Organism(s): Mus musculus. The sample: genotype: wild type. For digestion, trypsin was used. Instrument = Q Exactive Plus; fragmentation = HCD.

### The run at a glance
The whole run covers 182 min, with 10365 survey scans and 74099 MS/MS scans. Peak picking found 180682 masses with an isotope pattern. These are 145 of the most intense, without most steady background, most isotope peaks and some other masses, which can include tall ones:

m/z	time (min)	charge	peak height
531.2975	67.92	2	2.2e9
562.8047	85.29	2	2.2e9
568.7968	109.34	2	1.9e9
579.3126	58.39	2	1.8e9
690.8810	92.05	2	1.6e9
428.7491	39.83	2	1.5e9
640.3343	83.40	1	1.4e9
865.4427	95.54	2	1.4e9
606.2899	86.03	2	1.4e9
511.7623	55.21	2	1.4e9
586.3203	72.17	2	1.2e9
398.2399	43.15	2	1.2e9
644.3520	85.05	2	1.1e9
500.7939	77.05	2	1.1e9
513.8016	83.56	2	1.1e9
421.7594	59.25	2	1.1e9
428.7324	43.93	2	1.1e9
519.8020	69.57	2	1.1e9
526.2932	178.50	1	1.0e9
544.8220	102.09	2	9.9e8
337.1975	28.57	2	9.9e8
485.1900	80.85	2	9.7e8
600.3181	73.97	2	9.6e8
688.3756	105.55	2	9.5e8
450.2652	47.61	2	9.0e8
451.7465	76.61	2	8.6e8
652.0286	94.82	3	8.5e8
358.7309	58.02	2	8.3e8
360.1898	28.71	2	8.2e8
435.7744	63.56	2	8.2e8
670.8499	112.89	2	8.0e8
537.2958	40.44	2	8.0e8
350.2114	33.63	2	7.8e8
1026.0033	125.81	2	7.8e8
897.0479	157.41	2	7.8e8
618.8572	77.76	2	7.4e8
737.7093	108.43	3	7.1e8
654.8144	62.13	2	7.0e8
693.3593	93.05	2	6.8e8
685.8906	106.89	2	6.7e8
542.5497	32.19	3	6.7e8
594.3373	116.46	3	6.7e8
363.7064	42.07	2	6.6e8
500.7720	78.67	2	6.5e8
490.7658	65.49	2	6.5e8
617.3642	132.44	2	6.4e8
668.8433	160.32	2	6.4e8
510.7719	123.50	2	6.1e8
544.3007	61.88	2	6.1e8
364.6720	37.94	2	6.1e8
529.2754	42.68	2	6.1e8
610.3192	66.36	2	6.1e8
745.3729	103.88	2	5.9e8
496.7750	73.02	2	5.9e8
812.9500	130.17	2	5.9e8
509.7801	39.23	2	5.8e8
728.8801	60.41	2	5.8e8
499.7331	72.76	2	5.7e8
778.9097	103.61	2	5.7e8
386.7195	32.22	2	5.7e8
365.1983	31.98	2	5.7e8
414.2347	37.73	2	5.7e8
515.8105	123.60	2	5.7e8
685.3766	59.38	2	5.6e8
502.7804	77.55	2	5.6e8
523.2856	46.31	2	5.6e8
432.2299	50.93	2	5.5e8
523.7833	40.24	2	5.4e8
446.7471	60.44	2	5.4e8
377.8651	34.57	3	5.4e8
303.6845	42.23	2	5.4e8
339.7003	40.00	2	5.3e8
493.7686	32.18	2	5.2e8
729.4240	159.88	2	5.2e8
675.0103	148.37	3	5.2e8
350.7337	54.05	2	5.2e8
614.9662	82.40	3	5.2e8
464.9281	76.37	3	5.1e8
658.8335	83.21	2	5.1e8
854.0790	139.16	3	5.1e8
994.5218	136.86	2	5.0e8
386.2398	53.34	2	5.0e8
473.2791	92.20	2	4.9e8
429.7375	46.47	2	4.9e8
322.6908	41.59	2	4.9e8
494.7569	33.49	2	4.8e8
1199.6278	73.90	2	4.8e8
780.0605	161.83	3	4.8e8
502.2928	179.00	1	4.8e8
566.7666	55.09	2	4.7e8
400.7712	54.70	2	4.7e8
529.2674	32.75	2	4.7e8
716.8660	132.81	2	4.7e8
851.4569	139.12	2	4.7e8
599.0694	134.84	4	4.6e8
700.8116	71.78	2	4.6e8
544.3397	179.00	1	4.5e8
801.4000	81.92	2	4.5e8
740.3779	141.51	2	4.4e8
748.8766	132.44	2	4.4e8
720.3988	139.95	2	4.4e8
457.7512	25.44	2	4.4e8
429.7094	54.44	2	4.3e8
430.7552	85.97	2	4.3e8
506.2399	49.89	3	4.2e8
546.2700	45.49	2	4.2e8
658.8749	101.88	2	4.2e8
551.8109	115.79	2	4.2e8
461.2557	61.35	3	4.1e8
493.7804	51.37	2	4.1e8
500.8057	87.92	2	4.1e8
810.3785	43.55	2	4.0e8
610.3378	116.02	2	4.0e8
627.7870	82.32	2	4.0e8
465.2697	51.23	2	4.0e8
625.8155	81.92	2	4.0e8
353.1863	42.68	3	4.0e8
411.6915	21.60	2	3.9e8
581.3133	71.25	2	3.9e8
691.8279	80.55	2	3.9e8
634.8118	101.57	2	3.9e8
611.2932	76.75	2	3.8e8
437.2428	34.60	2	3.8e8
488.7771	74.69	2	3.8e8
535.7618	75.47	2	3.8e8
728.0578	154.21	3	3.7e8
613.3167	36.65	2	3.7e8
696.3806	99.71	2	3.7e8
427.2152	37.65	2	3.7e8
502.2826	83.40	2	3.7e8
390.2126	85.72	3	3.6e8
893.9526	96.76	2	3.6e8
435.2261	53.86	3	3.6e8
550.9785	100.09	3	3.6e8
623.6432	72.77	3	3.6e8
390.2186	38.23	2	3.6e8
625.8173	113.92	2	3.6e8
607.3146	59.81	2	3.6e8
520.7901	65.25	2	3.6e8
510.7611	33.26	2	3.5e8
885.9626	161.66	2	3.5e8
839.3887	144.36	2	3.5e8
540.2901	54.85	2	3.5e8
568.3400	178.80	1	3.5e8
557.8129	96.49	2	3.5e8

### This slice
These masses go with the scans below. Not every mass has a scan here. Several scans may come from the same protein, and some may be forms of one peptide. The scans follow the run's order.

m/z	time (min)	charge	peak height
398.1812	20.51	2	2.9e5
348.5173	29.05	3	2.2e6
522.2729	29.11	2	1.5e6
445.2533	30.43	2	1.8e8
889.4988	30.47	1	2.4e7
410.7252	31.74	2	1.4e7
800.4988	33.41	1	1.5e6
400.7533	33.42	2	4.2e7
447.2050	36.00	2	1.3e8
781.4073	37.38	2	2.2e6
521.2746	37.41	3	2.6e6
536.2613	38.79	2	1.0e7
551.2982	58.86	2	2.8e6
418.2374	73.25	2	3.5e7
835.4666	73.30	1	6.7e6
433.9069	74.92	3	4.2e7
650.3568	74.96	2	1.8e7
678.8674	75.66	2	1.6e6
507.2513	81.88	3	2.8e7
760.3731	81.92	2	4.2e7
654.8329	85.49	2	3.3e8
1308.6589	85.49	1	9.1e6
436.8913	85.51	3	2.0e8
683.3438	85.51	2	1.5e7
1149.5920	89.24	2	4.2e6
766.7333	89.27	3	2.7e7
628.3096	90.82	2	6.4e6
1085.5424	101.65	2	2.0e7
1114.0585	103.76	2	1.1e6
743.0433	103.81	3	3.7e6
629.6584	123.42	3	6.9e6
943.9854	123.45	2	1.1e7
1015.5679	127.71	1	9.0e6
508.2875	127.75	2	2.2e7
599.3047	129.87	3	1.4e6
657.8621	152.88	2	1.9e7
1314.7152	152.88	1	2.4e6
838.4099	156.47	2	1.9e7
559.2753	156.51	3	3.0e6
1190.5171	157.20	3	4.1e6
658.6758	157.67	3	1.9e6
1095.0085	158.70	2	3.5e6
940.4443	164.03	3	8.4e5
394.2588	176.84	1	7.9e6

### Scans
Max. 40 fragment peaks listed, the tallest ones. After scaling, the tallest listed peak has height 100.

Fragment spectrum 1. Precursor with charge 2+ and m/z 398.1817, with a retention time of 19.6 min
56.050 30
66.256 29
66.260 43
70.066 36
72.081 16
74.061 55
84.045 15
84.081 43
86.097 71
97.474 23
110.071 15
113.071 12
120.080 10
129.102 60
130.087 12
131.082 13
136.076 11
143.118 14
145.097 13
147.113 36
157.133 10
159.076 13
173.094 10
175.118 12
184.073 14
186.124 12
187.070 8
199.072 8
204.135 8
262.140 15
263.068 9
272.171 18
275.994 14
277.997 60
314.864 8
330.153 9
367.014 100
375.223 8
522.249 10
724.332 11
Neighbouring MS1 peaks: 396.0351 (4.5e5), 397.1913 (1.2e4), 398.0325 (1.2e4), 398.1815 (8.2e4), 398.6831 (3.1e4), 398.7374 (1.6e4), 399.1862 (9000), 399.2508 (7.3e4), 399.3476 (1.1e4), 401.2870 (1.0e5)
Peptide call: ASDM(ox)IDK
Probability correct: 95%
Source protein: ATP synthase F(1) complex subunit gamma, mitochondrial (Atp5f1c, Q91VR2)
Peak labels: 84.081: immonium K-NH3; 86.097: immonium L/I; 129.102: y1-H2O+; 130.087: y1-NH3+; 131.082: a2+; 147.113: y1+; 159.076: b2+; 262.140: y2+; 375.223: y3+

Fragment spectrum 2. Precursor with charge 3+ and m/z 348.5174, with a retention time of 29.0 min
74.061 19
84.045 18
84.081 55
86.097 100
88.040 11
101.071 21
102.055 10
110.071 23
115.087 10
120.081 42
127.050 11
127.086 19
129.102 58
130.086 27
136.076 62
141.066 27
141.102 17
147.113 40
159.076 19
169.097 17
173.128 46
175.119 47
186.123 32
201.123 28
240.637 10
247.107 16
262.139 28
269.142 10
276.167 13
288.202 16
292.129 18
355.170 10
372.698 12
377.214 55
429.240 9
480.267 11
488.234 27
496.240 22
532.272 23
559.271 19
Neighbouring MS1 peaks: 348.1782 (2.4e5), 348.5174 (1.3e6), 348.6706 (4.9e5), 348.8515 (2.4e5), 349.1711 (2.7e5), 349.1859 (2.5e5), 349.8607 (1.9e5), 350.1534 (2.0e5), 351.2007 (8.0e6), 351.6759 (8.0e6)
Peptide call: ADIK(cam)APEDK
Probability correct: 85%
Could also be: something else, 15%
Source protein: ATP synthase F(1) complex subunit gamma, mitochondrial (Atp5f1c, Q91VR2)
Peak labels: 74.061: y1++; 84.045: immonium E-H2O; 84.081: immonium K-NH3; 86.097: immonium L/I; 88.040: immonium D; 102.055: immonium E; 129.102: y1-H2O+; 130.086: y1-NH3+; 147.113: y1+; 159.076: a2+; 262.139: y2+; 372.698: y6++; 429.240: y7++; 488.234: y4+; 559.271: y5+

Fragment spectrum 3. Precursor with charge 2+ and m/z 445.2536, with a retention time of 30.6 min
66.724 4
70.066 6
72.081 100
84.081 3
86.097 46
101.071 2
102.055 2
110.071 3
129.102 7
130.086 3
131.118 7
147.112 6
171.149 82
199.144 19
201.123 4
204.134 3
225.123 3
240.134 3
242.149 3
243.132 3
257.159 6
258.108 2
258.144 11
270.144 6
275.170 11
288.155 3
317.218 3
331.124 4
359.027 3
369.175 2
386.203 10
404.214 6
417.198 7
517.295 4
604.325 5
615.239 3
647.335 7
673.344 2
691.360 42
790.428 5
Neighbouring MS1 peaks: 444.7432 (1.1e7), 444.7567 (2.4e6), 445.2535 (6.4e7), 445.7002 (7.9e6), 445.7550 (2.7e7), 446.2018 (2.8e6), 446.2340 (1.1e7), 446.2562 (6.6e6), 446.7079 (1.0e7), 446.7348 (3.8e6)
Peptide call: VVSSIEQK
Probability correct: 99%
Source protein: 14-3-3 protein zeta/delta (Ywhaz, P63101)
Peak labels: 72.081: immonium V; 84.081: immonium K-NH3; 86.097: immonium L/I; 101.071: immonium Q; 102.055: immonium E; 129.102: y1-H2O+; 130.086: y1-NH3+; 147.112: y1+; 171.149: a2+; 199.144: b2+; 201.123: internal SI; 225.123: internal IE-H2O; 243.132: internal IE; 257.159: y2-H2O+; 258.108: internal EQ; 258.144: y2-NH3+; 270.144: internal SSI-H2O; 275.170: y2+; 288.155: internal SSI; 386.203: y3-H2O+; 404.214: y3+; 417.198: internal SSIE; 517.295: y4+; 604.325: y5+; 673.344: y6-H2O+; 691.360: y6+; 790.428: y7+

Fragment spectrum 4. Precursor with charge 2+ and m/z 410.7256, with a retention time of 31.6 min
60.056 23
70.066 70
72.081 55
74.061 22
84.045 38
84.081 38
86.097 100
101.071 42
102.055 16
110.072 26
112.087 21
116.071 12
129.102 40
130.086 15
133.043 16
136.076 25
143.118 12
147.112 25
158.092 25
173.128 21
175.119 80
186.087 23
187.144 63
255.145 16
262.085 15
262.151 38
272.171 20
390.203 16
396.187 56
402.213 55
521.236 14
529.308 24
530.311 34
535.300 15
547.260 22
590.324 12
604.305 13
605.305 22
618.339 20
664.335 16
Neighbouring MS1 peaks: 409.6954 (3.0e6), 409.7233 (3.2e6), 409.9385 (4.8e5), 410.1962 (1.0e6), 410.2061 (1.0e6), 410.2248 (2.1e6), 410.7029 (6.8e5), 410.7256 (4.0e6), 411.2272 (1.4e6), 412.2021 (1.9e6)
Peptide call: REGFGVR
Probability correct: 98%
Source protein: Tumor protein p63-regulated gene 1-like protein (Tprg1l, Q9DBS2)
Peak labels: 72.081: immonium V; 84.045: immonium E-H2O; 102.055: immonium E; 112.087: immonium R-NH3; 158.092: y1-NH3+; 175.119: y1+; 402.213: precursor-NH3++; 535.300: y5+; 547.260: b5+; 664.335: y6+

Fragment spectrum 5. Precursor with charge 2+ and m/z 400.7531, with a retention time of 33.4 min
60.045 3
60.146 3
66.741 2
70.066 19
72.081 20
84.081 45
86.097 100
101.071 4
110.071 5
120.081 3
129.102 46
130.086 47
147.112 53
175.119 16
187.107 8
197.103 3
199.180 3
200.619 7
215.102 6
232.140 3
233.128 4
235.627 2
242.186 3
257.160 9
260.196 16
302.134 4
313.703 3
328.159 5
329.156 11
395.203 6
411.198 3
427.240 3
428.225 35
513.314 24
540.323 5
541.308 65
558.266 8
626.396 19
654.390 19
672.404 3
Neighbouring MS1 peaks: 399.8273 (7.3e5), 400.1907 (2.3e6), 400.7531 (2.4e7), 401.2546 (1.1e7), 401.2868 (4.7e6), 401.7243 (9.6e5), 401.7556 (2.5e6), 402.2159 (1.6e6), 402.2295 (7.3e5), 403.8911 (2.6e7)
Peptide call: GRDVILK
Probability correct: 95%
Source protein: Neural cell adhesion molecule 1 (Ncam1, P13595)
Peak labels: 72.081: immonium V; 84.081: immonium K-NH3; 86.097: immonium L/I; 129.102: y1-H2O+; 130.086: y1-NH3+; 147.112: y1+; 187.107: internal DV-CO; 197.103: b2-NH3+; 215.102: internal DV; 242.186: y2-H2O+; 260.196: y2+; 329.156: b3+; 411.198: b4-NH3+; 428.225: b4+; 513.314: a5+; 541.308: b5+; 626.396: a6+; 654.390: b6+

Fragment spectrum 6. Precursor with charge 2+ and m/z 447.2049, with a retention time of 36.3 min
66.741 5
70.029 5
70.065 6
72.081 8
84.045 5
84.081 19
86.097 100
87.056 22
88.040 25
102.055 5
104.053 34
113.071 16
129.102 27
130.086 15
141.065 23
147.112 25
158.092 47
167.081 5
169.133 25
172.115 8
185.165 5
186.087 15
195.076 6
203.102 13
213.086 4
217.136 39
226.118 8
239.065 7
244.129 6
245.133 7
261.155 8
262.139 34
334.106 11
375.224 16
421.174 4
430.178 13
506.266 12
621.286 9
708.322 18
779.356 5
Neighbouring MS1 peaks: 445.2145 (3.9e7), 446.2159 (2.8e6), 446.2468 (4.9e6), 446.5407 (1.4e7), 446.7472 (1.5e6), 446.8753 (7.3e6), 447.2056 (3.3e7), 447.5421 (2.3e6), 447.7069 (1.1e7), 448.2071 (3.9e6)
Compared with scan 1, the neutral mass is about 98.05 Da heavier. The peaks in common include scan 1's y1+, y2+ and y3+.
Peptide call: NASDMIDK
Probability correct: 99%
Source protein: ATP synthase F(1) complex subunit gamma, mitochondrial (Atp5f1c, Q91VR2)
Peak labels: 84.081: immonium K-NH3; 86.097: immonium L/I; 87.056: a1+; 88.040: immonium D; 104.053: immonium M; 129.102: y1-H2O+; 130.086: y1-NH3+; 147.112: y1+; 158.092: a2+; 186.087: b2+; 217.136: internal MI-CO; 244.129: y2-H2O+; 245.133: internal MI; 262.139: y2+; 334.106: internal SDM; 375.224: y3+; 506.266: y4+; 621.286: y5+; 708.322: y6+; 779.356: y7+

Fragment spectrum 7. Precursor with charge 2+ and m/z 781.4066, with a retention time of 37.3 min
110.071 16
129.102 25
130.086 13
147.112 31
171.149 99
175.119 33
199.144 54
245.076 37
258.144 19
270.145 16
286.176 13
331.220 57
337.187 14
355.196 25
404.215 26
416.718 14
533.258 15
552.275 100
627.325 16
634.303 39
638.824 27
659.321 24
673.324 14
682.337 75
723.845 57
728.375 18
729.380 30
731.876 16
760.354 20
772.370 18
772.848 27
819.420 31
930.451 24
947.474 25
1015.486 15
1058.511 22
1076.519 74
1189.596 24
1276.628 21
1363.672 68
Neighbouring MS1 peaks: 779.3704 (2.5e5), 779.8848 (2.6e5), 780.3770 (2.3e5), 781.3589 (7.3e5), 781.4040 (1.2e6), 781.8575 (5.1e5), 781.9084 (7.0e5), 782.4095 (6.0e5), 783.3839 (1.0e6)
Relative to scan 3, the neutral mass is about 672.31 Da heavier. The peaks in common include that scan's b2+ and y1+. Moved by the same mass: scan 3's y2+ to 947.474 (y8+ here), y3+ to 1076.519 (y9+ here), y4+ to 1189.596 (y10+ here), y5+ to 1276.628 (y11+ here), y6+ to 1363.672 (y12+ here).
Peptide call: VVSSIEQK(cam)TEGAEK
Probability correct: 90%
Source protein: 14-3-3 protein zeta/delta (Ywhaz, P63101)
Peak labels: 129.102: y1-H2O+; 130.086: y1-NH3+; 147.112: y1+; 171.149: a2+; 199.144: b2+; 258.144: y2-H2O+; 286.176: b3+; 355.196: b4-H2O+; 404.215: y4+; 533.258: y5+; 634.303: y6+; 638.824: y11++; 673.324: y12-H2O++; 682.337: y12++; 731.876: y13++; 819.420: y7+; 930.451: y8-NH3+; 947.474: y8+; 1058.511: y9-H2O+; 1076.519: y9+; 1189.596: y10+; 1276.628: y11+; 1363.672: y12+

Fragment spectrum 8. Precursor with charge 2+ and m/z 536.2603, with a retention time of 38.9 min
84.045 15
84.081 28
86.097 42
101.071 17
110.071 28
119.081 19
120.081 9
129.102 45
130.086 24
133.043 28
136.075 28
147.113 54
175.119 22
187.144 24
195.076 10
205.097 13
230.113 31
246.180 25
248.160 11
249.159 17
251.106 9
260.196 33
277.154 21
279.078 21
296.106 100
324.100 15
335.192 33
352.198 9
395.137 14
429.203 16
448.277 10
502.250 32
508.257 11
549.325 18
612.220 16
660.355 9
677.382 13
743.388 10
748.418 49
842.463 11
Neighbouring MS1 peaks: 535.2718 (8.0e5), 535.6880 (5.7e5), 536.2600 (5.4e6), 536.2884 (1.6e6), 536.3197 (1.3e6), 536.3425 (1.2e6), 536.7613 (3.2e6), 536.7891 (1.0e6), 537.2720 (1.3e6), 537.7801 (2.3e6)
Peptide call: C(cam)YAQTISTK
Probability correct: 99%
Source protein: Methylglutaconyl-CoA hydratase, mitochondrial (Auh, Q9JLZ3)
Peak labels: 84.045: immonium Q-NH3; 84.081: immonium K-NH3; 86.097: immonium L/I; 101.071: immonium Q; 129.102: y1-H2O+; 130.086: y1-NH3+; 133.043: a1+; 136.075: immonium Y; 147.113: y1+; 230.113: internal QT; 248.160: y2+; 296.106: a2+; 324.100: b2+; 335.192: y3+; 395.137: b3+; 448.277: y4+; 549.325: y5+; 660.355: y6-NH3+; 677.382: y6+; 748.418: y7+

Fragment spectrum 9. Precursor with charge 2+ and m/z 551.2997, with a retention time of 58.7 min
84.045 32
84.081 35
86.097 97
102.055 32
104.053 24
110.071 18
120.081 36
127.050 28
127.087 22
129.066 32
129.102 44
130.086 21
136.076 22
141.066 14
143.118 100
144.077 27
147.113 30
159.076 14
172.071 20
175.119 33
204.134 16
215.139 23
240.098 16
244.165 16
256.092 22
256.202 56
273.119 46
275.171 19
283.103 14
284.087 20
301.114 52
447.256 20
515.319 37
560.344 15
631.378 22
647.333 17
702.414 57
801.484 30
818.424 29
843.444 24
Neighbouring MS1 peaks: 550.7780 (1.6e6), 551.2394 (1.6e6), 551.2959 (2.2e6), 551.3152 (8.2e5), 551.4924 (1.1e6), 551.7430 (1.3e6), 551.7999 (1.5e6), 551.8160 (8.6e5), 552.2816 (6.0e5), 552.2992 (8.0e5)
Peptide call: (cam)-NEVAALTAAGK
Probability correct: 70%
Could also be: NE(cam)VAALTAAGK, 10%; something else, 20%
Localization is not certain.
Source protein: ATP synthase F(1) complex subunit gamma, mitochondrial (Atp5f1c, Q91VR2), if the peptide is right
Peak labels for the first candidate: 84.045: immonium E-H2O; 84.081: immonium K-NH3; 86.097: immonium L/I; 102.055: immonium E; 129.066: internal AG; 129.102: y1-H2O+; 130.086: y1-NH3+; 144.077: a1+; 147.113: y1+; 172.071: b1+; 204.134: y2+; 215.139: internal LT; 273.119: a2+; 275.171: y3+; 283.103: b2-H2O+; 284.087: b2-NH3+; 301.114: b2+; 447.256: y5+; 560.344: y6+; 631.378: y7+; 702.414: y8+; 801.484: y9+

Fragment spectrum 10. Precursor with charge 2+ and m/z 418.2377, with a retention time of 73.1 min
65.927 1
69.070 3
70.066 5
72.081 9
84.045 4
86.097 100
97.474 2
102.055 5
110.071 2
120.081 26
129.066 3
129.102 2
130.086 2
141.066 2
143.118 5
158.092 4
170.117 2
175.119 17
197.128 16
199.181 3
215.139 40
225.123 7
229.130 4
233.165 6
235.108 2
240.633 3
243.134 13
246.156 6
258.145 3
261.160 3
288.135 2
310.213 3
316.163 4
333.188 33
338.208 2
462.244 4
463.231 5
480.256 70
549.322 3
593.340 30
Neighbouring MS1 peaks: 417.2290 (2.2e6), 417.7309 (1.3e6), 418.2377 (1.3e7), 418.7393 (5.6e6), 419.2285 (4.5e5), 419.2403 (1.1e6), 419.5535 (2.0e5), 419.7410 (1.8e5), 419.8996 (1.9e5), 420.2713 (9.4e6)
Peptide call: ELIFSAR
Probability correct: 85%
Could also be: something else, 15%
Source protein: Methylglutaconyl-CoA hydratase, mitochondrial (Auh, Q9JLZ3)
Peak labels: 84.045: immonium E-H2O; 86.097: immonium L/I; 102.055: a1+; 120.081: immonium F; 158.092: y1-NH3+; 175.119: y1+; 215.139: a2+; 225.123: b2-H2O+; 229.130: y2-NH3+; 233.165: internal IF-CO; 235.108: internal FS; 240.633: y4++; 243.134: b2+; 246.156: y2+; 261.160: internal IF; 316.163: y3-NH3+; 333.188: y3+; 338.208: b3-H2O+; 462.244: y4-H2O+; 463.231: y4-NH3+; 480.256: y4+; 593.340: y5+

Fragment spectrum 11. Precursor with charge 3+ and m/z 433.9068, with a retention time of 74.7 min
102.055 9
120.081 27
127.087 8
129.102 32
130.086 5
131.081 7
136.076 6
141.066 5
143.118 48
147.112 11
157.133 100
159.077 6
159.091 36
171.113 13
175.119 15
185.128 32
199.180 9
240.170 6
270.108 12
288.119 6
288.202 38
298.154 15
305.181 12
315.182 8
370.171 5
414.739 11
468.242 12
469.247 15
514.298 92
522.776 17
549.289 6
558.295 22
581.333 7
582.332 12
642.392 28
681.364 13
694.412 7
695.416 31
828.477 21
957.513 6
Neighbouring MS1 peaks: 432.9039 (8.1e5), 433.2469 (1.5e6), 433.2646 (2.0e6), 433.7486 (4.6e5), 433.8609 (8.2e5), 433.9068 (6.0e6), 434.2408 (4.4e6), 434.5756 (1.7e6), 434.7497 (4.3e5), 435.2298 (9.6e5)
Peptide call: ALASEWKPEIR
Probability correct: 99%
Source protein: Neural cell adhesion molecule 1 (Ncam1, P13595)
Peak labels: 102.055: immonium E; 131.081: internal AS-CO; 141.066: internal AS-H2O; 157.133: a2+; 159.077: internal AS; 159.091: immonium W; 175.119: y1+; 185.128: b2+; 270.108: internal ASE-H2O; 288.119: internal ASE; 288.202: y2+; 315.182: internal WK; 414.739: y6++; 514.298: y4+; 522.776: y8++; 549.289: y9-H2O++; 558.295: y9++; 642.392: y5+; 828.477: y6+; 957.513: y7+

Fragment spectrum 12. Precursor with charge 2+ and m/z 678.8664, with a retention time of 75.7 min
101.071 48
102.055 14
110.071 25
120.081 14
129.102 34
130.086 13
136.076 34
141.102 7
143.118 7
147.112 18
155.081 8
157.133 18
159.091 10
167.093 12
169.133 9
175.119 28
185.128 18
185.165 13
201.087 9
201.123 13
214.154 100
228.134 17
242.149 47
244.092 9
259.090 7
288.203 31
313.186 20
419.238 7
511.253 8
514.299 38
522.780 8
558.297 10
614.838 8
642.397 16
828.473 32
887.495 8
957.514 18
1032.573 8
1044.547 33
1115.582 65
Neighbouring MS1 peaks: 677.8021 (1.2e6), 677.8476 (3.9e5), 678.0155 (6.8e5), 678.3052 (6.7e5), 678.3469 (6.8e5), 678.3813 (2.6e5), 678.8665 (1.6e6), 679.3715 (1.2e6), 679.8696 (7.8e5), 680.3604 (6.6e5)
Against scan 11, this peptide measures about 57.02 Da heavier. Recurring here: scan 11's y1+, y2+, y4+, y5+, y6+, y7+, y8++ and y9++. Moved by the same mass: that scan's b2+ to 242.149.
Peptide call: (cam)-ALASEWKPEIR
Probability correct: 85%
Could also be: something else, 15%
Source protein: Neural cell adhesion molecule 1 (Ncam1, P13595)
Peak labels: 101.071: a1+; 102.055: immonium E; 157.133: internal LA-CO; 159.091: immonium W; 175.119: y1+; 185.128: internal LA; 214.154: a2+; 242.149: b2+; 288.203: y2+; 313.186: b3+; 511.253: b5-H2O+; 514.299: y4+; 522.780: y8++; 558.297: y9++; 614.838: y10++; 642.397: y5+; 828.473: y6+; 957.514: y7+; 1044.547: y8+; 1115.582: y9+

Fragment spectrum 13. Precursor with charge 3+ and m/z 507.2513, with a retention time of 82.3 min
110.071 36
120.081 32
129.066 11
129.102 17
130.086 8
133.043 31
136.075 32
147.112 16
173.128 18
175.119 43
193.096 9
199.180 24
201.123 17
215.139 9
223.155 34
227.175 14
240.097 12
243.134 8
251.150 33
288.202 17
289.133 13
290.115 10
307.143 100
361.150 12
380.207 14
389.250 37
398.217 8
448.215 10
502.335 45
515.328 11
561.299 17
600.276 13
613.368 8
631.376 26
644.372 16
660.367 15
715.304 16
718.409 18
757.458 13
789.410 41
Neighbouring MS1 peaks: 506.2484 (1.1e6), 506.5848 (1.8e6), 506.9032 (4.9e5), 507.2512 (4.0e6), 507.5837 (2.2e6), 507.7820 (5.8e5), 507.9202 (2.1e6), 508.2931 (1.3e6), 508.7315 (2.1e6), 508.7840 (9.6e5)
Peptide call: HIFSDDSSELTIR
Probability correct: 99%
Source protein: Neural cell adhesion molecule 1 (Ncam1, P13595)
Peak labels: 110.071: immonium H; 120.081: immonium F; 175.119: y1+; 215.139: internal LT; 223.155: a2+; 243.134: internal EL; 251.150: b2+; 288.202: y2+; 380.207: b3-H2O+; 389.250: y3+; 398.217: b3+; 502.335: y4+; 600.276: b5+; 613.368: y5-H2O+; 631.376: y5+; 715.304: b6+; 718.409: y6+

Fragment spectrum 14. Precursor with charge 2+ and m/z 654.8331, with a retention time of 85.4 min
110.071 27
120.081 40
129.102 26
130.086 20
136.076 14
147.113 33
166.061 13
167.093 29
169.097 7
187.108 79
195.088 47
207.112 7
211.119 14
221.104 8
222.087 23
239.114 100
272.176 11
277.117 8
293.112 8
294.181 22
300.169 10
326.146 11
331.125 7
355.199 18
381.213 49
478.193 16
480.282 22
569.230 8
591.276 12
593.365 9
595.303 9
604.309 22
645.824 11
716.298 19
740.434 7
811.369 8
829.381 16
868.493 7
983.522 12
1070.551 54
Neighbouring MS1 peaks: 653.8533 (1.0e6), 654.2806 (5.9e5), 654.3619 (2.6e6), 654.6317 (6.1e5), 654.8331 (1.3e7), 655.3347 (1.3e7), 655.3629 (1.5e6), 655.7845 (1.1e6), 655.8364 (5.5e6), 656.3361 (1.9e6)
Peptide call: THSDQFLVSFK
Probability correct: 99%
Source protein: ATP synthase F(1) complex subunit gamma, mitochondrial (Atp5f1c, Q91VR2)
Peak labels: 110.071: immonium H; 120.081: immonium F; 129.102: y1-H2O+; 130.086: y1-NH3+; 147.113: y1+; 169.097: internal VS-H2O; 187.108: internal VS; 211.119: a2+; 221.104: b2-H2O+; 239.114: b2+; 294.181: y2+; 326.146: b3+; 331.125: internal SDQ; 381.213: y3+; 478.193: internal SDQF; 480.282: y4+; 569.230: b5+; 593.365: y5+; 595.303: y10-H2O++; 604.309: y10++; 645.824: precursor-H2O++; 716.298: b6+; 740.434: y6+; 811.369: b7-H2O+; 829.381: b7+; 868.493: y7+; 983.522: y8+; 1070.551: y9+

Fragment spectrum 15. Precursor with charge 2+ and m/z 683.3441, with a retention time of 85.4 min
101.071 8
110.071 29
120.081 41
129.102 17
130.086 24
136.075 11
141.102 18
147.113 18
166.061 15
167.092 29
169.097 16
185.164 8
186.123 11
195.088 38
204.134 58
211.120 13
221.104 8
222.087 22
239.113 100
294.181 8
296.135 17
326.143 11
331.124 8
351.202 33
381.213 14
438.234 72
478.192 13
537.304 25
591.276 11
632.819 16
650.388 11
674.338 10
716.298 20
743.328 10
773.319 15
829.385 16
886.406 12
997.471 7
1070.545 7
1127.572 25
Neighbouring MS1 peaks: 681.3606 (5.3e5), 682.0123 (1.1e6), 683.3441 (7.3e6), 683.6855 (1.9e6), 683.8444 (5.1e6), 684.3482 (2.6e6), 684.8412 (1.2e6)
Peptide call: no confident match

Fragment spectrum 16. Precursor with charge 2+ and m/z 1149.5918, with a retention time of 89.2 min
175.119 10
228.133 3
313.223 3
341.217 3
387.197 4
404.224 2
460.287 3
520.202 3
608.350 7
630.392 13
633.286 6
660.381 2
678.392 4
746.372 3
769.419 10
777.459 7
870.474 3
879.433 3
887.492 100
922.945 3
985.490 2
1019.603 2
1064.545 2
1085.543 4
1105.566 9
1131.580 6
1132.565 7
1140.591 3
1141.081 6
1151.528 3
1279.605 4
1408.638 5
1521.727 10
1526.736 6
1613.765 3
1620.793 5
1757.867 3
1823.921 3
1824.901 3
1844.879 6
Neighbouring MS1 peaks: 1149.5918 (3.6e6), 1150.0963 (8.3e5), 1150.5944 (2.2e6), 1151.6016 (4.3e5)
Peptide call: AVGLISHVLEQNQEGDAAYRK
Probability correct: 99%
Source protein: Methylglutaconyl-CoA hydratase, mitochondrial (Auh, Q9JLZ3)
Peak labels: 228.133: b3+; 313.223: a4+; 341.217: b4+; 608.350: y5+; 660.381: b7-H2O+; 678.392: b7+; 777.459: b8+; 879.433: y15++; 922.945: y16++; 1064.545: y19++; 1105.566: y20-NH3++; 1140.591: precursor-H2O++; 1141.081: precursor-NH3++; 1151.528: y10+; 1279.605: y11+; 1408.638: y12+; 1521.727: y13+; 1620.793: y14+; 1757.867: y15+; 1844.879: y16+

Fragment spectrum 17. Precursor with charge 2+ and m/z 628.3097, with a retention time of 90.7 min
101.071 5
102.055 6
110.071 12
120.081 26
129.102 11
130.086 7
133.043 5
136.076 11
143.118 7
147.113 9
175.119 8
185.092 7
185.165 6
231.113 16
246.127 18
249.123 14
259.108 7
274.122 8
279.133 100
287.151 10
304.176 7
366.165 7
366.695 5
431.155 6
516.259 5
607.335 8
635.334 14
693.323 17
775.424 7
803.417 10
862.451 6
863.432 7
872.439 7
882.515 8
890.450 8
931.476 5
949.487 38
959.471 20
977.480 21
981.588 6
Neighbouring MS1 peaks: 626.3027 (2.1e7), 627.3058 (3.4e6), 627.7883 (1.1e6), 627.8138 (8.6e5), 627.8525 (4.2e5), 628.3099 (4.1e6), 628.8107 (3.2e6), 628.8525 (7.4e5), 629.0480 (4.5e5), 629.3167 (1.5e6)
Peptide call: FRPSFPASSPY
Probability correct: 99%
Source protein: Tripeptidyl-peptidase 1 (Tpp1, O89023)
Peak labels: 120.081: immonium F; 136.076: immonium Y; 185.092: internal PS; 279.133: y2+; 287.151: b2-NH3+; 304.176: b2+; 366.165: y3+; 366.695: b6++; 607.335: a5+; 635.334: b5+; 775.424: a7+; 803.417: b7+; 862.451: a8+; 872.439: b8-H2O+; 890.450: b8+; 949.487: a9+; 959.471: b9-H2O+; 977.480: b9+

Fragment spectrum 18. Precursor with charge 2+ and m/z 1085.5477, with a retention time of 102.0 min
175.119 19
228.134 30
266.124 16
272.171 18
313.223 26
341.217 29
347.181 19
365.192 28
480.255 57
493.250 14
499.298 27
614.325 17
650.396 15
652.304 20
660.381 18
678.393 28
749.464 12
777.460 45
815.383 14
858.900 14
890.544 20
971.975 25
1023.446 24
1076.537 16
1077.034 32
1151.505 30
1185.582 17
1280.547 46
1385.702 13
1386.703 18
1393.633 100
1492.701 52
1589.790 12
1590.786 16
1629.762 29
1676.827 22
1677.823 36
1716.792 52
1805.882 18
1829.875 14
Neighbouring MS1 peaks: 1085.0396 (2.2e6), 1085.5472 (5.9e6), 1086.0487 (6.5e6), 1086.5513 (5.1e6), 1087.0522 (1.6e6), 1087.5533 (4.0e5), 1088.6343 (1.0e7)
Relative to scan 16, the neutral mass is about 128.09 Da lighter. Recurring here: scan 16's b3+, b4+, b7+ and b8+. Moved by the same mass: that scan's y5+ to 480.255 (y4+ here), y10+ to 1023.446 (y9+ here), y11+ to 1151.505 (y10+ here), y12+ to 1280.547 (y11+ here), y13+ to 1393.633 (y12+ here).
Peptide call: AVGLISHVLEQNQEGDAAYR
Probability correct: 99%
Source protein: Methylglutaconyl-CoA hydratase, mitochondrial (Auh, Q9JLZ3)
Peak labels: 175.119: y1+; 228.134: b3+; 313.223: a4+; 341.217: b4+; 480.255: y4+; 650.396: a7+; 652.304: y6+; 660.381: b7-H2O+; 678.393: b7+; 749.464: a8+; 777.460: b8+; 815.383: y14++; 858.900: y15++; 890.544: b9+; 971.975: y17++; 1023.446: y9+; 1076.537: precursor-H2O++; 1077.034: precursor-NH3++; 1151.505: y10+; 1280.547: y11+; 1393.633: y12+; 1492.701: y13+; 1629.762: y14+; 1716.792: y15+; 1829.875: y16+

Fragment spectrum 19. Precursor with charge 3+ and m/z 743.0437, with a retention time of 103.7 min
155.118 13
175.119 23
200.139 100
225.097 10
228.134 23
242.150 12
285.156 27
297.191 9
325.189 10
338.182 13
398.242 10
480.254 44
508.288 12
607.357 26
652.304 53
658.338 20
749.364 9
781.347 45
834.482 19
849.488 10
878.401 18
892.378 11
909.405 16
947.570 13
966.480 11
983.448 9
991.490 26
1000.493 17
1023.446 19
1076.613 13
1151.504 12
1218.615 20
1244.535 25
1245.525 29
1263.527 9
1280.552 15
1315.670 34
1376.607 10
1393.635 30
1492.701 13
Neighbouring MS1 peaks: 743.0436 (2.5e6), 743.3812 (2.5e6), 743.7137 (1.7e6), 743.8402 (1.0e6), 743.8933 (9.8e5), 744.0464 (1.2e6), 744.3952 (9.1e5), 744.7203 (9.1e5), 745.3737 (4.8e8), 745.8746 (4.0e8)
Against scan 18, the neutral mass is about 57.03 Da heavier. Shared peaks include scan 18's y1+, y4+, y6+, y9+, y10+, y11+, y12+ and y13+. Moved by the same mass, divided by the ion's charge: scan 18's b3+ to 285.156, b4+ to 398.242, b8+ to 834.482, b9+ to 947.570, y17++ to 1000.493 (y18++ here).
Peptide call: (cam)-AVGLISHVLEQNQEGDAAYR
Probability correct: 60%
Could also be: something else, 40%
Source protein: Methylglutaconyl-CoA hydratase, mitochondrial (Auh, Q9JLZ3), if the peptide is right
Peak labels: 175.119: y1+; 200.139: a2+; 225.097: internal SH; 228.134: b2+; 285.156: b3+; 338.182: y2+; 398.242: b4+; 480.254: y4+; 652.304: y6+; 781.347: y7+; 834.482: b8+; 892.378: y8-NH3+; 909.405: y8+; 947.570: b9+; 991.490: y18-H2O++; 1000.493: y18++; 1023.446: y9+; 1076.613: b10+; 1151.504: y10+; 1263.527: y11-NH3+; 1280.552: y11+; 1376.607: y12-NH3+; 1393.635: y12+; 1492.701: y13+

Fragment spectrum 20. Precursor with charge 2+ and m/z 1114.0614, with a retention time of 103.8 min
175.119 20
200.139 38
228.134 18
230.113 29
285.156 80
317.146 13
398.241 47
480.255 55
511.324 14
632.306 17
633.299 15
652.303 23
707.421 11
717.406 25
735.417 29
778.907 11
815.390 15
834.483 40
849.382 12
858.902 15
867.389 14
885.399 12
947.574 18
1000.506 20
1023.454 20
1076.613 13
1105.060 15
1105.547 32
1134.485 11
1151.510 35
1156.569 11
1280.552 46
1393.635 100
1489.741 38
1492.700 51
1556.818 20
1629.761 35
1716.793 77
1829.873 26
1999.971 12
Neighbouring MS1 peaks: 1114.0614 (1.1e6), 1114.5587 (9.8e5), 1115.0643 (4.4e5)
Relative to scan 18, this peptide measures about 57.03 Da heavier. The peaks in common include scan 18's y11+, y12+, y13+, y14+, y14++, y15+, y15++ and y16+. Shifted by that mass: scan 18's b3+ to 285.156, b4+ to 398.241, b7+ to 735.417, b8+ to 834.483, b9+ to 947.574.
Peptide call: (cam)-AVGLISHVLEQNQEGDAAYR
Probability correct: 60%
Could also be: something else, 40%
Source protein: Methylglutaconyl-CoA hydratase, mitochondrial (Auh, Q9JLZ3), if the peptide is right
Peak labels: 175.119: y1+; 200.139: a2+; 228.134: b2+; 285.156: b3+; 398.241: b4+; 480.255: y4+; 511.324: b5+; 652.303: y6+; 707.421: a7+; 717.406: b7-H2O+; 735.417: b7+; 815.390: y14++; 834.483: b8+; 858.902: y15++; 947.574: b9+; 1000.506: y18++; 1023.454: y9+; 1076.613: b10+; 1105.060: precursor-H2O++; 1105.547: precursor-NH3++; 1134.485: y10-NH3+; 1151.510: y10+; 1280.552: y11+; 1393.635: y12+; 1492.700: y13+; 1629.761: y14+; 1716.793: y15+; 1829.873: y16+; 1999.971: y18+

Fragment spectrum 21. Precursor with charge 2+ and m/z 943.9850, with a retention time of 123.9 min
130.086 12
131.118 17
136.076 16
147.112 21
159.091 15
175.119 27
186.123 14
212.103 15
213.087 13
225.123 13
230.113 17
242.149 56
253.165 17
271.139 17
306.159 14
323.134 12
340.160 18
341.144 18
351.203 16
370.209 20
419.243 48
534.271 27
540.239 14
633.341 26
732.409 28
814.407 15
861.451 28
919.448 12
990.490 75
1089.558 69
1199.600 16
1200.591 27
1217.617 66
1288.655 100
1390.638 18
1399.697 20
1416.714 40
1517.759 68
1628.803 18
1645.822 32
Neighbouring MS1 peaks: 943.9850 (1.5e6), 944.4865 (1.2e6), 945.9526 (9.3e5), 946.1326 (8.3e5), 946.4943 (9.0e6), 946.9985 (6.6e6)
Peptide call: LQQTQAQVEEVVDIMR
Probability correct: 99%
Source protein: Vesicle-associated membrane protein 1 (Vamp1, Q62442)
Peak labels: 175.119: y1+; 212.103: internal QT-H2O; 225.123: b2-NH3+; 230.113: internal QT; 242.149: b2+; 306.159: y2+; 370.209: b3+; 419.243: y3+; 534.271: y4+; 633.341: y5+; 732.409: y6+; 814.407: y14-H2O++; 861.451: y7+; 990.490: y8+; 1089.558: y9+; 1199.600: y10-H2O+; 1200.591: y10-NH3+; 1217.617: y10+; 1288.655: y11+; 1399.697: y12-NH3+; 1416.714: y12+; 1517.759: y13+; 1628.803: y14-NH3+; 1645.822: y14+

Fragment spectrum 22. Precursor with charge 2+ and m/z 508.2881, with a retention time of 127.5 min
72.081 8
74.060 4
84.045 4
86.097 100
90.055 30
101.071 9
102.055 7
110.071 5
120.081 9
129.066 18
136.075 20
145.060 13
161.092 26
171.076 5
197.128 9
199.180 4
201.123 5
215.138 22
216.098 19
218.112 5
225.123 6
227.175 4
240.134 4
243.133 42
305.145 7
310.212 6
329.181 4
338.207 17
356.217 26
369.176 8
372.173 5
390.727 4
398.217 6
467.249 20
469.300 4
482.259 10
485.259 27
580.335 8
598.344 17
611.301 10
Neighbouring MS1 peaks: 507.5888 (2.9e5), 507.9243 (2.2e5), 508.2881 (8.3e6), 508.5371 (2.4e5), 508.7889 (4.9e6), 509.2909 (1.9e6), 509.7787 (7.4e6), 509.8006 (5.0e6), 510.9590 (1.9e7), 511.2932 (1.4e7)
Peptide call: ELIEIISGAA
Probability correct: 99%
Source protein: ATP synthase F(1) complex subunit gamma, mitochondrial (Atp5f1c, Q91VR2)
Peak labels: 84.045: immonium E-H2O; 86.097: immonium L/I; 90.055: y1+; 101.071: internal GA-CO; 102.055: a1+; 129.066: internal GA; 145.060: internal SG; 161.092: y2+; 199.180: internal LI-CO; 201.123: internal IS; 215.138: a2+; 216.098: internal SGA; 218.112: y3+; 225.123: b2-H2O+; 227.175: internal LI; 243.133: b2+; 305.145: y4+; 329.181: internal ISGA; 338.207: b3-H2O+; 356.217: b3+; 467.249: b4-H2O+; 469.300: internal LIEI; 485.259: b4+; 580.335: b5-H2O+; 598.344: b5+

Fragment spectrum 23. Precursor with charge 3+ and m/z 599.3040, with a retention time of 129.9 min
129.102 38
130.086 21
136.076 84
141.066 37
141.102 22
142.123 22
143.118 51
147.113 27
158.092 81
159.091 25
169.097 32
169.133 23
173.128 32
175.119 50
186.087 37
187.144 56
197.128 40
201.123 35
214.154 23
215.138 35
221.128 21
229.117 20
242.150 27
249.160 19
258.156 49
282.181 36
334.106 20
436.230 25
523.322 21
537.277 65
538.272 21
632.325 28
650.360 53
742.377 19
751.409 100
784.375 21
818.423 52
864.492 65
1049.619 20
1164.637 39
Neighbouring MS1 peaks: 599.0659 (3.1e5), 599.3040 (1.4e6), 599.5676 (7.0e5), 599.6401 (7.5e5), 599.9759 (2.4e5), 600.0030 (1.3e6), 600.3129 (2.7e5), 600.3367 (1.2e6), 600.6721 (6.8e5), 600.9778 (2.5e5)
Peptide call: NASDMIDK(cam)LTLTFNR
Probability correct: 70%
Could also be: something else, 30%
Source protein: ATP synthase F(1) complex subunit gamma, mitochondrial (Atp5f1c, Q91VR2), if the peptide is right
Peak labels: 158.092: a2+; 175.119: y1+; 186.087: b2+; 334.106: internal SDM; 436.230: y3+; 537.277: y4+; 650.360: y5+; 751.409: y6+; 864.492: y7+; 1164.637: y9+

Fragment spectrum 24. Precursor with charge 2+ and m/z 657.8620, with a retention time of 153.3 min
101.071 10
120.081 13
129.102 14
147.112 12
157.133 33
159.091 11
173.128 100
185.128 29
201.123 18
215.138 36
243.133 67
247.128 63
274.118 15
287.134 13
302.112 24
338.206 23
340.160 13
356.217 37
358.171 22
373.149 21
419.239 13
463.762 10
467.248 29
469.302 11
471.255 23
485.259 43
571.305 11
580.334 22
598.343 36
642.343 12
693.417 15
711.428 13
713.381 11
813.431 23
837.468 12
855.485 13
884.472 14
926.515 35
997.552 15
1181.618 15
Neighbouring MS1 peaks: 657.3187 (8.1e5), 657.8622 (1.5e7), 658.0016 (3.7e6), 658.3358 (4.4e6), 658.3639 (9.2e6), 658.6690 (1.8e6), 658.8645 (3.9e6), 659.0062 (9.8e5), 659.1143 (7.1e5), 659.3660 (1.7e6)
Compared with scan 22, the neutral mass is about 299.15 Da heavier. The peaks in common include that scan's b2+, b3+, b4+ and b5+.
Peptide call: ELIEIISGAAALD
Probability correct: 99%
Source protein: ATP synthase F(1) complex subunit gamma, mitochondrial (Atp5f1c, Q91VR2)
Peak labels: 157.133: internal AL-CO; 173.128: internal IS-CO; 185.128: internal AL; 201.123: internal IS; 215.138: a2+; 243.133: b2+; 247.128: y2+; 287.134: internal SGAA; 338.206: b3-H2O+; 356.217: b3+; 467.248: b4-H2O+; 469.302: internal LIEI; 485.259: b4+; 580.334: b5-H2O+; 598.343: b5+; 693.417: b6-H2O+; 711.428: b6+; 837.468: b8-H2O+; 855.485: b8+; 926.515: b9+; 997.552: b10+

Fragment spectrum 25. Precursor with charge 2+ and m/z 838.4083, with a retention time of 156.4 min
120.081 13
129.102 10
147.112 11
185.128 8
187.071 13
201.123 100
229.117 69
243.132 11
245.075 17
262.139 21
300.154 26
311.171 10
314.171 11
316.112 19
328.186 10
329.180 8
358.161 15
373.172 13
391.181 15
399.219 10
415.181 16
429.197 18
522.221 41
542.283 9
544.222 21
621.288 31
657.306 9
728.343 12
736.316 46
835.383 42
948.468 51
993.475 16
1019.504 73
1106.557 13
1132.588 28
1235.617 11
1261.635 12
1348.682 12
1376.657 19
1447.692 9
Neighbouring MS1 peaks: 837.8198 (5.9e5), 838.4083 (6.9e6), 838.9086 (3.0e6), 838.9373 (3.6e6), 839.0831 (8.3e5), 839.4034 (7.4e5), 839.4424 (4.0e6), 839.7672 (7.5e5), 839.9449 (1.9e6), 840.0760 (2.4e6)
Peptide call: DLADELALVDVMEDK
Probability correct: 99%
Source protein: L-lactate dehydrogenase A chain (Ldha, P06151)
Peak labels: 129.102: y1-H2O+; 147.112: y1+; 185.128: internal LA; 187.071: internal AD; 201.123: a2+; 229.117: b2+; 243.132: internal EL; 245.075: internal DE; 262.139: y2+; 300.154: b3+; 314.171: internal ELA; 316.112: internal ADE; 328.186: internal LVD; 358.161: internal DEL; 373.172: y3-H2O+; 391.181: y3+; 399.219: internal ALVD; 415.181: b4+; 429.197: internal LADE; 522.221: y4+; 544.222: b5+; 621.288: y5+; 657.306: b6+; 728.343: b7+; 736.316: y6+; 835.383: y7+; 948.468: y8+; 1019.504: y9+; 1132.588: y10+; 1261.635: y11+; 1376.657: y12+; 1447.692: y13+

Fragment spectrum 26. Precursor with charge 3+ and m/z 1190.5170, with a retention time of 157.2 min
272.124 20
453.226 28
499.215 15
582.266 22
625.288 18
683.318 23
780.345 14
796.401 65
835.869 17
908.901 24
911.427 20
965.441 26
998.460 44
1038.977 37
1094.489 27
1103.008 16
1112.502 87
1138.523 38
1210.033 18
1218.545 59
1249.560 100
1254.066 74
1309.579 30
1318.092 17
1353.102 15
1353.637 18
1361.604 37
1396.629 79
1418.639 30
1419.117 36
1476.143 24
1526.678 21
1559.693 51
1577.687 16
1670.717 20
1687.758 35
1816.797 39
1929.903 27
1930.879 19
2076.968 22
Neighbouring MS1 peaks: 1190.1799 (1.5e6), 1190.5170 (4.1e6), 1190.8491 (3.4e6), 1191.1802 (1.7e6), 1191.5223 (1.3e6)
Peptide call: DVGSGTTNN(deam)SQAC(cam)AQFLEQYFHNSDLTEFMR isolated at M+1
Probability correct: 70%
Could also be: DVGSGTTN(deam)NSQAC(cam)AQFLEQYFHNSDLTEFMR isolated at M+1, 15%
Source protein: Tripeptidyl-peptidase 1 (Tpp1, O89023)
Peak labels for the first candidate: 272.124: b3+; 453.226: y3+; 499.215: b6-H2O+; 582.266: y4+; 625.288: y10++; 683.318: y5+; 780.345: y12++; 796.401: y6+; 835.869: y13-NH3++; 908.901: y14++; 911.427: y7+; 965.441: y15++; 998.460: y8+; 1038.977: y16++; 1094.489: y9-H2O+; 1103.008: y17++; 1112.502: y9+; 1138.523: y18++; 1210.033: y19-NH3++; 1218.545: y19++; 1249.560: y10+; 1254.066: y20++; 1309.579: y21-NH3++; 1318.092: y21++; 1353.102: y22-NH3++; 1361.604: y22++; 1396.629: y11+; 1419.117: y23++; 1476.143: y24++; 1526.678: y25++; 1559.693: y12+; 1670.717: y13-NH3+; 1687.758: y13+; 1816.797: y14+; 2076.968: y16+

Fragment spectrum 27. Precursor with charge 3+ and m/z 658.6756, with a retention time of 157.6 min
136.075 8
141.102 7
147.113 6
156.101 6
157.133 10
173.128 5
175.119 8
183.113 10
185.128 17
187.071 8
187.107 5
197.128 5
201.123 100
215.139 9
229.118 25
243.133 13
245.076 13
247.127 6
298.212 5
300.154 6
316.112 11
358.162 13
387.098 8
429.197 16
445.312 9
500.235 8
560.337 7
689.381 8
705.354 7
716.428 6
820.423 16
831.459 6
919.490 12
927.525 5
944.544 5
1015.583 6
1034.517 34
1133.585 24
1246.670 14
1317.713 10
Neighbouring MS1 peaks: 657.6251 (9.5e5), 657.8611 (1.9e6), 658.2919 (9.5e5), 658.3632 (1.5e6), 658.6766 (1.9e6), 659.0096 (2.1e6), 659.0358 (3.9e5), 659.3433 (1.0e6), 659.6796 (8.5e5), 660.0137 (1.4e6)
Relative to scan 25, the neutral mass is about 298.20 Da heavier. Shared peaks include that scan's b2+, b3+ and y1+. Moved by the same mass: scan 25's y2+ to 560.337 (y4+ here), y3+ to 689.381 (y5+ here), y4+ to 820.423 (y6+ here), y5+ to 919.490 (y7+ here), y6+ to 1034.517 (y8+ here).
Peptide call: DLADELALVDVMEDK(cam)LK
Probability correct: 70%
Could also be: something else, 30%
Source protein: L-lactate dehydrogenase A chain (Ldha, P06151), if the peptide is right
Peak labels: 147.113: y1+; 157.133: internal LA-CO; 185.128: internal LA; 187.071: internal AD; 201.123: a2+; 215.139: internal EL-CO; 229.118: b2+; 243.133: internal EL; 245.076: internal DE; 298.212: internal LAL; 300.154: b3+; 316.112: internal ADE; 358.162: internal DEL; 429.197: internal LADE; 445.312: y3+; 560.337: y4+; 689.381: y5+; 820.423: y6+; 919.490: y7+; 1034.517: y8+; 1133.585: y9+; 1246.670: y10+; 1317.713: y11+

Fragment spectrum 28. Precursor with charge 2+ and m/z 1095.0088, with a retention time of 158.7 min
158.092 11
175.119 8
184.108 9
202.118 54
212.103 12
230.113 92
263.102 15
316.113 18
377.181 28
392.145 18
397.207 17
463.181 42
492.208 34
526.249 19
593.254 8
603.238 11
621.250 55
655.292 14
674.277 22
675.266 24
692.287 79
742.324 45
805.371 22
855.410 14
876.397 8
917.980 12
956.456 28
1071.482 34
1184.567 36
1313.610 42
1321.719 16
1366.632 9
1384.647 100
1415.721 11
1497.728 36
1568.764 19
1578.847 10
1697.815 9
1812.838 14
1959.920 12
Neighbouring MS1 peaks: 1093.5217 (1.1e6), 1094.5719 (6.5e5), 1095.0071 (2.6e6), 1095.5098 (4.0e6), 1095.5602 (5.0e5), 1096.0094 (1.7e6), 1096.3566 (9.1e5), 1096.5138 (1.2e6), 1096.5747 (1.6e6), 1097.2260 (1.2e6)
Peptide call: (cam)-TAFDEAIAELDTLSEESYK
Probability correct: 60%
Could also be: something else, 40%
Source protein: 14-3-3 protein zeta/delta (Ywhaz, P63101), if the peptide is right
Peak labels: 202.118: a2+; 212.103: b2-H2O+; 230.113: b2+; 263.102: internal FD; 316.113: internal DEA; 377.181: b3+; 392.145: internal FDE; 397.207: y3+; 463.181: internal AFDE; 492.208: b4+; 526.249: y4+; 593.254: a5+; 603.238: b5-H2O+; 621.250: b5+; 655.292: y5+; 674.277: b6-H2O+; 692.287: b6+; 742.324: y6+; 805.371: b7+; 855.410: y7+; 956.456: y8+; 1071.482: y9+; 1184.567: y10+; 1313.610: y11+; 1366.632: y12-H2O+; 1384.647: y12+; 1497.728: y13+; 1568.764: y14+; 1697.815: y15+; 1812.838: y16+; 1959.920: y17+

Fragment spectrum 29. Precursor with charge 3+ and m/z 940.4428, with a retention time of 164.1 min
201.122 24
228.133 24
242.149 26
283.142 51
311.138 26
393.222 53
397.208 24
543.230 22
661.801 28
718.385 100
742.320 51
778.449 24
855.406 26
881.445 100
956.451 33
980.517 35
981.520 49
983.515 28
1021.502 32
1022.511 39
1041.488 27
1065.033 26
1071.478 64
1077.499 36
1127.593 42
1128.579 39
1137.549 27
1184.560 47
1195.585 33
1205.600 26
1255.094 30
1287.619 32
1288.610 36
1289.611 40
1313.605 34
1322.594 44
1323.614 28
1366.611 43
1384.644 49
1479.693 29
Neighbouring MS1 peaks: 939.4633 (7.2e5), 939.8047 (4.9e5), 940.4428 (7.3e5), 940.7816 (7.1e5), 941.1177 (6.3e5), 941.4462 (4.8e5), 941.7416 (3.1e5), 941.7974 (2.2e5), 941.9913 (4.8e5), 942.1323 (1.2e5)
Peptide call: AC(cam)SLAK(cam)TAFDEAIAELDTLSEESYK
Probability correct: 25%
Could also be: AC(cam)SLAKTAFDE(cam)AIAELDTLSEESYK, 5%; something else, 70%
Localization is not certain.
Source protein: 14-3-3 protein zeta/delta (Ywhaz, P63101), if the peptide is right
Peak labels for the first candidate: 397.208: y3+; 661.801: b12++; 742.320: y6+; 855.406: y7+; 956.451: y8+; 1071.478: y9+; 1184.560: y10+; 1313.605: y11+; 1322.594: b12+; 1384.644: y12+

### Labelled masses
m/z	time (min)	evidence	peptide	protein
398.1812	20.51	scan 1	ASDM(ox)IDK	Atp5f1c
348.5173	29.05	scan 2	ADIK(cam)APEDK	Atp5f1c
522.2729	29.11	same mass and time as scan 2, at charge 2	ADIK(cam)APEDK	Atp5f1c
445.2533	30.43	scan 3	VVSSIEQK	Ywhaz
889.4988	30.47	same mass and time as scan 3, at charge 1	VVSSIEQK	Ywhaz
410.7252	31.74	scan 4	REGFGVR	Tprg1l
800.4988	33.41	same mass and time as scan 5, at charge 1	GRDVILK	Ncam1
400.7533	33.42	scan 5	GRDVILK	Ncam1
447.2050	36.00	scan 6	NASDMIDK	Atp5f1c
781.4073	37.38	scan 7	VVSSIEQK(cam)TEGAEK	Ywhaz
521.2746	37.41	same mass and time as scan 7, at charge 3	VVSSIEQK(cam)TEGAEK	Ywhaz
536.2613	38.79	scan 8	C(cam)YAQTISTK	Auh
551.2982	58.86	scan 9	(cam)-NEVAALTAAGK (uncertain)	Atp5f1c, if the peptide is right
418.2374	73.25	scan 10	ELIFSAR	Auh
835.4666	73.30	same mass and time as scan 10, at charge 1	ELIFSAR	Auh
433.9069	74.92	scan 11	ALASEWKPEIR	Ncam1
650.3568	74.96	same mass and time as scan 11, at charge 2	ALASEWKPEIR	Ncam1
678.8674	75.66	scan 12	(cam)-ALASEWKPEIR	Ncam1
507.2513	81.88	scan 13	HIFSDDSSELTIR	Ncam1
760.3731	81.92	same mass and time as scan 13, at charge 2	HIFSDDSSELTIR	Ncam1
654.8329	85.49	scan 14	THSDQFLVSFK	Atp5f1c
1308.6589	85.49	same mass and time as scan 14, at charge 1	THSDQFLVSFK	Atp5f1c
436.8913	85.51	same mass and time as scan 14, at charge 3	THSDQFLVSFK	Atp5f1c
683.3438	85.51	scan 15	unknown	-
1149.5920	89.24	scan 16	AVGLISHVLEQNQEGDAAYRK	Auh
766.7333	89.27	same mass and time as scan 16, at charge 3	AVGLISHVLEQNQEGDAAYRK	Auh
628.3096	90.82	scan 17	FRPSFPASSPY	Tpp1
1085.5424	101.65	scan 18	AVGLISHVLEQNQEGDAAYR	Auh
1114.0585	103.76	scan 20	(cam)-AVGLISHVLEQNQEGDAAYR (uncertain)	Auh, if the peptide is right
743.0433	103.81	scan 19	(cam)-AVGLISHVLEQNQEGDAAYR (uncertain)	Auh, if the peptide is right
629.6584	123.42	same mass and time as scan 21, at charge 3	LQQTQAQVEEVVDIMR	Vamp1
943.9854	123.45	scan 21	LQQTQAQVEEVVDIMR	Vamp1
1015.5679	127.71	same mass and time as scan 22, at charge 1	ELIEIISGAA	Atp5f1c
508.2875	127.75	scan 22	ELIEIISGAA	Atp5f1c
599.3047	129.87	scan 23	NASDMIDK(cam)LTLTFNR (uncertain)	Atp5f1c, if the peptide is right
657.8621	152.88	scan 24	ELIEIISGAAALD	Atp5f1c
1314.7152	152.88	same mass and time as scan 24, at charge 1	ELIEIISGAAALD	Atp5f1c
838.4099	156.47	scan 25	DLADELALVDVMEDK	Ldha
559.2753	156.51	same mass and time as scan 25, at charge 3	DLADELALVDVMEDK	Ldha
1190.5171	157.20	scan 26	DVGSGTTNN(deam)SQAC(cam)AQFLEQYFHNSDLTEFMR isolated at M+1 (uncertain)	Tpp1
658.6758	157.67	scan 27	DLADELALVDVMEDK(cam)LK (uncertain)	Ldha, if the peptide is right
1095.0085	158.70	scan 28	(cam)-TAFDEAIAELDTLSEESYK (uncertain)	Ywhaz, if the peptide is right
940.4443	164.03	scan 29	AC(cam)SLAK(cam)TAFDEAIAELDTLSEESYK (only a guess)	Ywhaz, if the peptide is right
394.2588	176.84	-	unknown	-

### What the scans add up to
- Scans 1, 2, 6, 14, 22 and 24: 6 peptides of ATP synthase F(1) complex subunit gamma, mitochondrial (Atp5f1c, Q91VR2). These scans cover residues 80-88, 144-154, 263-270 and 286-298 of its 298 residues. Scans 9 and 23 may belong here too.
- Scans 3 and 7: 2 peptides of 14-3-3 protein zeta/delta (Ywhaz, P63101). These scans cover residues 61-74 of its 245 residues. Scans 28 and 29 may belong here too.
- Scans 5, 11, 12 and 13: 3 peptides of Neural cell adhesion molecule 1 (Ncam1, P13595). These scans cover residues 155-161, 264-276 and 641-651 of its 1115 residues.
- Scans 8, 10, 16 and 18: 4 peptides of Methylglutaconyl-CoA hydratase, mitochondrial (Auh, Q9JLZ3). These scans cover residues 210-216, 225-245 and 286-294 of its 314 residues. Scans 19 and 20 may belong here too.
- Scans 17 and 26: 2 peptides of Tripeptidyl-peptidase 1 (Tpp1, O89023). These scans cover residues 214-244 and 373-383 of its 562 residues.